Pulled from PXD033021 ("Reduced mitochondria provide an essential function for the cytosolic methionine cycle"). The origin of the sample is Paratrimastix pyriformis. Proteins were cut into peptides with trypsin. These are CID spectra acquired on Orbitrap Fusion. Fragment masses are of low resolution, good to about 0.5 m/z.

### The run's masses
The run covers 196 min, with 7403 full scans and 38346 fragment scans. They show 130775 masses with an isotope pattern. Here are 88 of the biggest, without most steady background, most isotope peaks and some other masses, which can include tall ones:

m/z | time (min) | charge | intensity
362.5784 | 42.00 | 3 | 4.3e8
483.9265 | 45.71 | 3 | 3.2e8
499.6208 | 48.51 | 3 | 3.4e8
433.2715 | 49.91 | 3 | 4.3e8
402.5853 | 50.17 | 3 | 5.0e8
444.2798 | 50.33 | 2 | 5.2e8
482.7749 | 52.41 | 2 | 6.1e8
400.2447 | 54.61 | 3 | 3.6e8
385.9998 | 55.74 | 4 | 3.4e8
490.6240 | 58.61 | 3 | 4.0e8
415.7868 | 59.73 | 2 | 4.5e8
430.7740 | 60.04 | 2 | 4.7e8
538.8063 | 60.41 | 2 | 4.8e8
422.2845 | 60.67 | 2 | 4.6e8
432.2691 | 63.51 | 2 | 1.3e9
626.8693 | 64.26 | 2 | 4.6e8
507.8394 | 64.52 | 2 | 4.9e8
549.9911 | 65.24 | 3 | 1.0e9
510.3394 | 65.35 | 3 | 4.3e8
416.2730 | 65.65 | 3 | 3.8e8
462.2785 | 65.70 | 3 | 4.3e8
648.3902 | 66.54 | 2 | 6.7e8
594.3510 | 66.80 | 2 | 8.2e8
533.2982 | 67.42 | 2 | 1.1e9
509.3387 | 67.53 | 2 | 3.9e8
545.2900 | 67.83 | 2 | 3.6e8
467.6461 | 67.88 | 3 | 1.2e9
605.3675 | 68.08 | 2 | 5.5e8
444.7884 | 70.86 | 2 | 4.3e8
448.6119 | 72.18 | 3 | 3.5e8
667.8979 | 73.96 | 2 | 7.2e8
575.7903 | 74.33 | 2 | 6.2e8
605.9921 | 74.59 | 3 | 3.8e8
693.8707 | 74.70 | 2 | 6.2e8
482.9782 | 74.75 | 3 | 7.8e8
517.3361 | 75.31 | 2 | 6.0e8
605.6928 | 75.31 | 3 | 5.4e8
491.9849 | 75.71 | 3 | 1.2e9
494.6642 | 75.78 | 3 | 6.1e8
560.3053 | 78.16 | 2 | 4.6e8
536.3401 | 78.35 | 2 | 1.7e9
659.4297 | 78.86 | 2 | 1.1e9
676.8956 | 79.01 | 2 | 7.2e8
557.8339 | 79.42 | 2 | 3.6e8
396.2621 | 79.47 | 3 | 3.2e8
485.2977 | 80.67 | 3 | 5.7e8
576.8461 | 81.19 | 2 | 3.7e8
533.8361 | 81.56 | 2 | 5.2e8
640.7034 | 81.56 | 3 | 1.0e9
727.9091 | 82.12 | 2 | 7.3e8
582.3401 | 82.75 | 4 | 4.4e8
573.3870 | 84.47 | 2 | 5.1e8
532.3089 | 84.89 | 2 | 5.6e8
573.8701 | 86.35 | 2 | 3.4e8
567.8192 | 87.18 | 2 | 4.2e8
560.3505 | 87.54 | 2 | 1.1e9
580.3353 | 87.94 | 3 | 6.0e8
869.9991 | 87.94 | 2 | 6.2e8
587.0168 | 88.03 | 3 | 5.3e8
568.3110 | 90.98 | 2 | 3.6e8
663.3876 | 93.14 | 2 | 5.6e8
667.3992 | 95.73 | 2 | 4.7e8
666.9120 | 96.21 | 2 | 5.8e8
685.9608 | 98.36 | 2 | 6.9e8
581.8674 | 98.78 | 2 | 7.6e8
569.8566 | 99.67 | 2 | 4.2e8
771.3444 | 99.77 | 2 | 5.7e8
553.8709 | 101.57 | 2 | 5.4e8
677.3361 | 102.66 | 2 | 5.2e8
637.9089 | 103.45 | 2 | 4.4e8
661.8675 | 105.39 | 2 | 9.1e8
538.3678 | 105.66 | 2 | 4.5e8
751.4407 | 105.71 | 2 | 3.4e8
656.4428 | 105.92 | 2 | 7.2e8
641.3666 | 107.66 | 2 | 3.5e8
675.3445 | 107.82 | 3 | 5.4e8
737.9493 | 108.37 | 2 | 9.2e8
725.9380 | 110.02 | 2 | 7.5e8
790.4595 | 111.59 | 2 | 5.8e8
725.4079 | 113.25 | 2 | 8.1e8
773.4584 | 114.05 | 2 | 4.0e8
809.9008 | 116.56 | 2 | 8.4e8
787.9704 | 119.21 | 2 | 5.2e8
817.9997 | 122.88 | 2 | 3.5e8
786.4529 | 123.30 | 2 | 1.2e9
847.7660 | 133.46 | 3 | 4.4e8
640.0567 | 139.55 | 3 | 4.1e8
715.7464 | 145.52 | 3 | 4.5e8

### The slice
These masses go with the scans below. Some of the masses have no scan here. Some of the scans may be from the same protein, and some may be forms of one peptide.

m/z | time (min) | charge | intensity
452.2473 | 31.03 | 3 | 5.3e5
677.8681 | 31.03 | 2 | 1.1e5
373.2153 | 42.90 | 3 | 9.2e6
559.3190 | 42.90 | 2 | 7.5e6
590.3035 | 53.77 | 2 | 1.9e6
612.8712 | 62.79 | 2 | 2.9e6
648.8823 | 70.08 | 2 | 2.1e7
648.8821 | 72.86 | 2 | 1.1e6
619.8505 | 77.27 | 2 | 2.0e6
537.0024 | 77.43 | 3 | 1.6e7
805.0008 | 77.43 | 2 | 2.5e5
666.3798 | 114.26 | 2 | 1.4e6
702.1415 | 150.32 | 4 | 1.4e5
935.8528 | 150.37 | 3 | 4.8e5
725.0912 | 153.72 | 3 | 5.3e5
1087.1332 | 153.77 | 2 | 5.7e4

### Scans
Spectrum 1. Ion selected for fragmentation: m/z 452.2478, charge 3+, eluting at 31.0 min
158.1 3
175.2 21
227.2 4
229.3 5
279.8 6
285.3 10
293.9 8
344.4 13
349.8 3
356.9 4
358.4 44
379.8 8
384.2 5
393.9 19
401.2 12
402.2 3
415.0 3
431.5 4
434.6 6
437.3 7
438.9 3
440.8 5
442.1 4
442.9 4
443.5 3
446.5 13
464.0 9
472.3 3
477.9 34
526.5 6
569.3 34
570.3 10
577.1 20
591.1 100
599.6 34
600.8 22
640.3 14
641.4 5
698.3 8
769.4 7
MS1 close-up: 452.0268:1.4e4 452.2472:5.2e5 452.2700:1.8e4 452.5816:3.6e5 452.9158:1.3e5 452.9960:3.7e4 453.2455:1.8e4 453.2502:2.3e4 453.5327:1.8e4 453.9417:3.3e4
What each peak is:
| m/z | ion |
|---|---|
| 175.2 | y1 |
| 401.2 | y3 |
| 472.3 | y4 |
| 569.3 | y5 |
| 285.3 | y5^2 |
| 640.3 | y6 |
| 769.4 | y7 |
| 229.3 | b2^2 |
| 293.9 | b3^2 |
| 358.4 | b4^2 |
| 393.9 | b5^2 |
| 477.9 | b7^2 |
| 526.5 | b8^2 |
| 591.1 | b9^2 |
| 158.1 | y1-NH3 |
| 384.2 | y3-NH3 |
| 446.5 | p-H2O^3 |
| 402.2 | y3 iso1 |
| 570.3 | y5 iso1 |
| 641.4 | y6 iso1 |
Peptide: [+229.1629]-AREEAPAPER (0.99)

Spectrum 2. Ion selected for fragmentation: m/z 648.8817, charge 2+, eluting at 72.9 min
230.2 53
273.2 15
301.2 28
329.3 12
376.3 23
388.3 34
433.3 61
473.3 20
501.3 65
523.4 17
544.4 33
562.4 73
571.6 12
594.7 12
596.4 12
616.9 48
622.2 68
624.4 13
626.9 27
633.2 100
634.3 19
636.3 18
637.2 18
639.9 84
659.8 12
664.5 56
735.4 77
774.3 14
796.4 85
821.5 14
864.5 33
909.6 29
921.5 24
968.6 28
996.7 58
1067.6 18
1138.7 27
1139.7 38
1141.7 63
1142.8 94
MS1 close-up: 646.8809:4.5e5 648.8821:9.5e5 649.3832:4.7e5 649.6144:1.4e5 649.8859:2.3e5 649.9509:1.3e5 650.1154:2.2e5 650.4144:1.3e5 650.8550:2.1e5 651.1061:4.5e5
What each peak is:
| m/z | ion |
|---|---|
| 376.3 | y1 |
| 433.3 | y2 |
| 562.4 | y3 |
| 633.2 | y4 |
| 796.4 | y5 |
| 909.6 | y6 |
| 996.7 | y7 |
| 301.2 | b1 |
| 388.3 | b2 |
| 501.3 | b3 |
| 664.5 | b4 |
| 735.4 | b5 |
| 864.5 | b6 |
| 921.5 | b7 |
| 544.4 | y3-H2O |
| 273.2 | a1 |
| 473.3 | a3 |
| 639.9 | p-H2O^2 |
| 634.3 | y4 iso1 |
Peptide: [+229.1629]-ASLYAQ[+0.9840]GK[+229.1629] (0.99)

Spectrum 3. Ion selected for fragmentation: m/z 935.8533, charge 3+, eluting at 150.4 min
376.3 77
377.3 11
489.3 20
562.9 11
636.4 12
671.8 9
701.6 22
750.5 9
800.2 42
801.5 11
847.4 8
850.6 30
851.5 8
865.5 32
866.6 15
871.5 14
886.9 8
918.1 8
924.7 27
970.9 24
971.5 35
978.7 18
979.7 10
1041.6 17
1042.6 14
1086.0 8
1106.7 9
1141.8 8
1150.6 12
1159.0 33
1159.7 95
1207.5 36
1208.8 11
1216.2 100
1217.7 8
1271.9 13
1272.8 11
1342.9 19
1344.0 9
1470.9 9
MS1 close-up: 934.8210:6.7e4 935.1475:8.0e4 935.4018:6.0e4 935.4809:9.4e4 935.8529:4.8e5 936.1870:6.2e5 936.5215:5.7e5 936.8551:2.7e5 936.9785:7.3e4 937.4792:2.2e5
What each peak is:
| m/z | ion |
|---|---|
| 376.3 | y1 |
| 489.3 | y2 |
| 636.4 | y3 |
| 750.5 | y4 |
| 865.5 | y5 |
| 978.7 | y6 |
| 1106.7 | y7 |
| 1207.5 | y8 |
| 701.6 | b5 |
| 871.5 | b7 |
| 1041.6 | b9 |
| 1271.9 | b11 |
| 1342.9 | b12 |
| 671.8 | b12^2 |
| 1470.9 | b13 |
| 800.2 | b14^2 |
| 850.6 | b15^2 |
| 970.9 | b17^2 |
| 1086.0 | b19^2 |
| 1159.0 | b20^2 |
| 847.4 | y5-H2O |
| 377.3 | y1 iso1 |
| 866.6 | y5 iso1 |
| 979.7 | y6 iso1 |
| 1042.6 | b9 iso1 |
| 1272.8 | b11 iso1 |
| 1344.0 | b12 iso1 |
Peptide: [+229.1629]-SDLGVVAGLTEAQQTQIDNFIK[+229.1629] (0.99)

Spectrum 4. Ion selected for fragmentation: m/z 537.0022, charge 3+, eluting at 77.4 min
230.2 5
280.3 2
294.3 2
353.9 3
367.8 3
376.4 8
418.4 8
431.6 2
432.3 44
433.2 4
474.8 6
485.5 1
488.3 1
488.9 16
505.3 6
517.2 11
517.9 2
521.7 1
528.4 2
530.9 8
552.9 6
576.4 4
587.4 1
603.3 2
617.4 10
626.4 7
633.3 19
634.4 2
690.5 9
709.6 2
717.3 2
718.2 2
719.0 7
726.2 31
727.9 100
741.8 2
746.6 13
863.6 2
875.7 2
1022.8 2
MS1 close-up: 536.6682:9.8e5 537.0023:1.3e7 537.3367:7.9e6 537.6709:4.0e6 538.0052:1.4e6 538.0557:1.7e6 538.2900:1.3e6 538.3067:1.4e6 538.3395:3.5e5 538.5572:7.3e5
What each peak is:
| m/z | ion |
|---|---|
| 376.4 | y1 |
| 505.3 | y2 |
| 576.4 | y3 |
| 633.3 | y4 |
| 746.6 | y5 |
| 587.4 | b1 |
| 294.3 | b1^2 |
| 367.8 | b2^2 |
| 863.6 | b3 |
| 432.3 | b3^2 |
| 488.9 | b4^2 |
| 517.2 | b5^2 |
| 552.9 | b6^2 |
| 617.4 | b7^2 |
| 634.4 | y4 iso1 |
Peptide: [+229.1629]-K[+229.1629]FELGAEK[+229.1629] (0.99)

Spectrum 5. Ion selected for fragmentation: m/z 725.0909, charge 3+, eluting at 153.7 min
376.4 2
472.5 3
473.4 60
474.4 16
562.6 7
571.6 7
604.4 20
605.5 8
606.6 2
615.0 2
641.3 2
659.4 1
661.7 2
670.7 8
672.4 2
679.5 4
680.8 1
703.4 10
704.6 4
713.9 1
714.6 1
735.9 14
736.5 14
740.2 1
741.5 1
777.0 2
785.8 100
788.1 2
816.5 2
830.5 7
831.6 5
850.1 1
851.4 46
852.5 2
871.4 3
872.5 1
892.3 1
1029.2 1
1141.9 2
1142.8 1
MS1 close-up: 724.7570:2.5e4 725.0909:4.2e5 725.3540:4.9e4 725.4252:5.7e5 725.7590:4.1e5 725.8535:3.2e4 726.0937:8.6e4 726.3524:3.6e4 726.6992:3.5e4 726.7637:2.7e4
What each peak is:
| m/z | ion |
|---|---|
| 376.4 | y1 |
| 473.4 | y2 |
| 604.4 | y3 |
| 703.4 | y4 |
| 816.5 | y5 |
| 830.5 | b6 |
| 571.6 | b9^2 |
| 679.5 | b11^2 |
| 735.9 | b12^2 |
| 785.8 | b13^2 |
| 851.4 | b14^2 |
| 562.6 | b9-H2O^2 |
| 474.4 | y2 iso1 |
| 605.5 | y3 iso1 |
| 704.6 | y4 iso1 |
| 831.6 | b6 iso1 |
Peptide: [+229.1629]-LTDLSAPTLSELVMPK[+229.1629] (0.99)

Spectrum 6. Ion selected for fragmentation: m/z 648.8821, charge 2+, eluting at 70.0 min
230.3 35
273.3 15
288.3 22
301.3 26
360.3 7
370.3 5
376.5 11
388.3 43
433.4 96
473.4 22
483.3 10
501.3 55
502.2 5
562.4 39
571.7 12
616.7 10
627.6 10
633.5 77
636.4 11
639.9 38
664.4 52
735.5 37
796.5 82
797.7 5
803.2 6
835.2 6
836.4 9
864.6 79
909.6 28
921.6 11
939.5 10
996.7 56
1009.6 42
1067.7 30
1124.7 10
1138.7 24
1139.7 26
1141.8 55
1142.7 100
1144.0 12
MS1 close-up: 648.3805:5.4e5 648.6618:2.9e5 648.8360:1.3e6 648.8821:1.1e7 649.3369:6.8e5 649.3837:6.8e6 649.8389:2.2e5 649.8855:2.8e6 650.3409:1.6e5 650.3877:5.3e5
Same precursor as scan 2, but 3 min earlier. Recurring here: scan 2's b7, y1, y2, y3, y4, y5, y6 and y7.
What each peak is:
| m/z | ion |
|---|---|
| 376.5 | y1 |
| 433.4 | y2 |
| 562.4 | y3 |
| 633.5 | y4 |
| 796.5 | y5 |
| 909.6 | y6 |
| 996.7 | y7 |
| 301.3 | b1 |
| 388.3 | b2 |
| 501.3 | b3 |
| 664.4 | b4 |
| 735.5 | b5 |
| 864.6 | b6 |
| 921.6 | b7 |
| 370.3 | b2-H2O |
| 483.3 | b3-H2O |
| 273.3 | a1 |
| 360.3 | a2 |
| 473.4 | a3 |
| 639.9 | p-H2O^2 |
| 502.2 | b3 iso1 |
Peptide: [+229.1629]-ASLYAQ[+0.9840]GK[+229.1629] (0.99)

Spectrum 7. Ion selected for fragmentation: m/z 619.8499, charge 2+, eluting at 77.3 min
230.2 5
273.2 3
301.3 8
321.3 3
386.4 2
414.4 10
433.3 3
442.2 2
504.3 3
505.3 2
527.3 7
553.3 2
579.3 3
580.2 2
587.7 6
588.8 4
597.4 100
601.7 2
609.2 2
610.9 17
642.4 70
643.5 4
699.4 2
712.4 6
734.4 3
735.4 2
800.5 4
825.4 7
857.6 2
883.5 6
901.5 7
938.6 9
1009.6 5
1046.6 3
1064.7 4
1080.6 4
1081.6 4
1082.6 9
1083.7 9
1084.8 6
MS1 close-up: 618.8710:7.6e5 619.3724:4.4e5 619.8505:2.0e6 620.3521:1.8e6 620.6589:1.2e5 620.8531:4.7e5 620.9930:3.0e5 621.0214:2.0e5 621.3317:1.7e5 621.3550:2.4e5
What each peak is:
| m/z | ion |
|---|---|
| 597.4 | y5 |
| 712.4 | y6 |
| 825.4 | y7 |
| 938.6 | y8 |
| 301.3 | b1 |
| 414.4 | b2 |
| 527.3 | b3 |
| 642.4 | b4 |
| 699.4 | b5 |
| 800.5 | b6 |
| 901.5 | b7 |
| 1064.7 | b8 |
| 321.3 | y2-NH3 |
| 579.3 | y5-H2O |
| 883.5 | b7-H2O |
| 1046.6 | b8-H2O |
| 273.2 | a1 |
| 386.4 | a2 |
| 610.9 | p-H2O^2 |
| 643.5 | b4 iso1 |
Peptide: [+229.1629]-ALIDGTTYR (0.99)

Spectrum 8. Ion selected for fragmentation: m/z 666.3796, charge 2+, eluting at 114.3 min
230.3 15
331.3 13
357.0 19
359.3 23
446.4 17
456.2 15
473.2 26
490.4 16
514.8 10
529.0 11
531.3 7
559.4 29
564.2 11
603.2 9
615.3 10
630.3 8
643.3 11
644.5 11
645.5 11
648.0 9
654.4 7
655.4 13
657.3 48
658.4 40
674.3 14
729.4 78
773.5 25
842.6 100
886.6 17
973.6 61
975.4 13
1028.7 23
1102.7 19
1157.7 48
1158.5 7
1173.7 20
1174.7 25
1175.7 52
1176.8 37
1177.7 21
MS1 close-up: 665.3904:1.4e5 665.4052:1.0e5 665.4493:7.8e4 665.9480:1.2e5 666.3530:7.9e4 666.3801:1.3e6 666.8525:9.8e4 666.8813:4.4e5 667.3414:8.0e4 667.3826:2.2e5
What each peak is:
| m/z | ion |
|---|---|
| 490.4 | y3 |
| 603.2 | y4 |
| 674.3 | y5 |
| 773.5 | y6 |
| 886.6 | y7 |
| 973.6 | y8 |
| 359.3 | b1 |
| 446.4 | b2 |
| 559.4 | b3 |
| 729.4 | b5 |
| 842.6 | b6 |
| 1028.7 | b7 |
| 1157.7 | b8 |
| 473.2 | y3-NH3 |
| 331.3 | a1 |
| 531.3 | a3 |
| 630.3 | a4 |
| 657.3 | p-H2O^2 |
| 1158.5 | b8 iso1 |
Peptide: [+229.1629]-ESLVAIWER (0.99)

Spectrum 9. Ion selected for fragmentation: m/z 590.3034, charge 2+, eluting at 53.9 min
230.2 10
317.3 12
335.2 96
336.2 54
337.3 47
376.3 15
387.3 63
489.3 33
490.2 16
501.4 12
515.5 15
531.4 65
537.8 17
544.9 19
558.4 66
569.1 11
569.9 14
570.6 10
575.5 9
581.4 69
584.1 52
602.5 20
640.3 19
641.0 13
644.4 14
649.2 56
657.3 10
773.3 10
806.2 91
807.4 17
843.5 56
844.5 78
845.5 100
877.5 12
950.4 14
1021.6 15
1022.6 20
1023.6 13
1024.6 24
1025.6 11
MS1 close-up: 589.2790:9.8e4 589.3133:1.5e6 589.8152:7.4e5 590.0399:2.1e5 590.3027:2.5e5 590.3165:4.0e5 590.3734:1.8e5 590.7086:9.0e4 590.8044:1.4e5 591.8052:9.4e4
What each peak is:
| m/z | ion |
|---|---|
| 649.2 | y5 |
| 317.3 | b1 |
| 531.4 | b3 |
| 644.4 | b4 |
| 581.4 | p-H2O^2 |
Peptide: [+229.1629]-SVDLSC[+57.0215]NR (0.40) / other (0.60)

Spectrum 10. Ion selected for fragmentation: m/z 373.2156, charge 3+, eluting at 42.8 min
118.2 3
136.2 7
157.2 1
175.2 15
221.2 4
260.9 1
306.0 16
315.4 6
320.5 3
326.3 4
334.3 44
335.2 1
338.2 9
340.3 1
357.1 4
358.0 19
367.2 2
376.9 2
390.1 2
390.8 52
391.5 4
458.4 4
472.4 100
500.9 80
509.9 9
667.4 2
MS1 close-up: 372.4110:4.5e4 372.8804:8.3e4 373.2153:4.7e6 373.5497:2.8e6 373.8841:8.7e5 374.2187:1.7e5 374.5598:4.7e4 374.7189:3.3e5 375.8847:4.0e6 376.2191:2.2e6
What each peak is:
| m/z | ion |
|---|---|
| 118.2 | y1 |
| 175.2 | y2 |
| 338.2 | y3 |
| 667.4 | b4 |
| 334.3 | b4^2 |
| 390.8 | b5^2 |
| 472.4 | b6^2 |
| 315.4 | b6^3 |
| 500.9 | b7^2 |
| 358.0 | y7-H2O^2 |
| 136.2 | Imm-Y |
Peptide: [+229.1629]-RGSHIYGV (0.99)

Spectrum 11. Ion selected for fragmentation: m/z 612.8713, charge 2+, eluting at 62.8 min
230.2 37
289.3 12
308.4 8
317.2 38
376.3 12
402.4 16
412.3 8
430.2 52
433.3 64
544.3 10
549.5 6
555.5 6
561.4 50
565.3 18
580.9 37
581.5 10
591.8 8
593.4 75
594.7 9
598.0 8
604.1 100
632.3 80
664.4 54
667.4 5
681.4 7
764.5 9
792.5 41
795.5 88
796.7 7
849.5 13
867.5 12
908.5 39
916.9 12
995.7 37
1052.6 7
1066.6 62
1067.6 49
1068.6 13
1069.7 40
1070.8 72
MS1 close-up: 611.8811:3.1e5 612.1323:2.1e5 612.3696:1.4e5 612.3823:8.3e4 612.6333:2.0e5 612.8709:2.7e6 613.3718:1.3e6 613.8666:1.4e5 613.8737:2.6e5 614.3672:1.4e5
Compared with scan 2, this peptide measures about 72.02 Da lighter. Shared peaks include that scan's y1 and y2. Shifted by that mass: scan 2's b6 to 792.5 (b5 here), b7 to 849.5 (b6 here), y4 to 561.4 (y3 here).
What each peak is:
| m/z | ion |
|---|---|
| 376.3 | y1 |
| 433.3 | y2 |
| 561.4 | y3 |
| 632.3 | y4 |
| 795.5 | y5 |
| 908.5 | y6 |
| 317.2 | b1 |
| 430.2 | b2 |
| 593.4 | b3 |
| 664.4 | b4 |
| 792.5 | b5 |
| 849.5 | b6 |
| 544.3 | y3-NH3 |
| 412.3 | b2-H2O |
| 289.3 | a1 |
| 402.4 | a2 |
| 565.3 | a3 |
| 764.5 | a5 |
| 604.1 | p-H2O^2 |
Peptide: [+229.1629]-SLYAQGK[+229.1629] (0.99)

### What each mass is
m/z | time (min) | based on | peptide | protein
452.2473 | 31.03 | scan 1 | [+229.1629]-AREEAPAPER | PARP-type domain-containing protein (A0ABQ8USX8)
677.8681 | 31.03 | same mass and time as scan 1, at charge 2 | [+229.1629]-AREEAPAPER | PARP-type domain-containing protein (A0ABQ8USX8)
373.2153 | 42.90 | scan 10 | [+229.1629]-RGSHIYGV | Ribosomal protein L36A (A0ABQ8UYG6)
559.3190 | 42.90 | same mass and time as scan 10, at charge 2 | [+229.1629]-RGSHIYGV | Ribosomal protein L36A (A0ABQ8UYG6)
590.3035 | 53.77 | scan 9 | [+229.1629]-SVDLSC[+57.0215]NR (only a guess) | DENN (AEX-3) domain (A0ABQ8UUY3), if the peptide is right
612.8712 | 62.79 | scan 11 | [+229.1629]-SLYAQGK[+229.1629] | Ribosomal protein L36A (A0ABQ8UYG6)
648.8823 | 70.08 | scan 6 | [+229.1629]-ASLYAQ[+0.9840]GK[+229.1629] | Ribosomal protein L36A (A0ABQ8UYG6)
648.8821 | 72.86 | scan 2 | [+229.1629]-ASLYAQ[+0.9840]GK[+229.1629] | Ribosomal protein L36A (A0ABQ8UYG6)
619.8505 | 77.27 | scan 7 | [+229.1629]-ALIDGTTYR | DENN (AEX-3) domain (A0ABQ8UUY3)
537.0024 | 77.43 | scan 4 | [+229.1629]-K[+229.1629]FELGAEK[+229.1629] | Ribosomal protein L36A (A0ABQ8UYG6)
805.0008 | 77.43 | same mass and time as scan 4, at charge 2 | [+229.1629]-K[+229.1629]FELGAEK[+229.1629] | Ribosomal protein L36A (A0ABQ8UYG6)
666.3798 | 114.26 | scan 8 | [+229.1629]-ESLVAIWER | DENN (AEX-3) domain (A0ABQ8UUY3)
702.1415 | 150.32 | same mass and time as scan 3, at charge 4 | [+229.1629]-SDLGVVAGLTEAQQTQIDNFIK[+229.1629] | PARP-type domain-containing protein (A0ABQ8USX8)
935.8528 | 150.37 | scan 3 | [+229.1629]-SDLGVVAGLTEAQQTQIDNFIK[+229.1629] | PARP-type domain-containing protein (A0ABQ8USX8)
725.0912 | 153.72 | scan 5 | [+229.1629]-LTDLSAPTLSELVMPK[+229.1629] | DENN (AEX-3) domain (A0ABQ8UUY3)
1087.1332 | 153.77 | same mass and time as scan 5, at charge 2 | [+229.1629]-LTDLSAPTLSELVMPK[+229.1629] | DENN (AEX-3) domain (A0ABQ8UUY3)

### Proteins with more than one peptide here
- Scans 1 and 3: 2 peptides of PARP-type domain-containing protein (PAPYR_1744, A0ABQ8USX8). These scans cover residues 62-83 and 105-114 of its 196 residues.
- Scans 2, 4, 6, 10 and 11: 4 peptides of Ribosomal protein L36A (PAPYR_417, A0ABQ8UYG6). These scans cover residues 152-159, 209-216 and 220-227 of its 227 residues.
- Scans 5, 7 and 8: 3 peptides of DENN (AEX-3) domain (PAPYR_1368, A0ABQ8UUY3). These scans cover residues 228-236, 984-992 and 2008-2023 of its 2133 residues. Scan 9 may belong here too.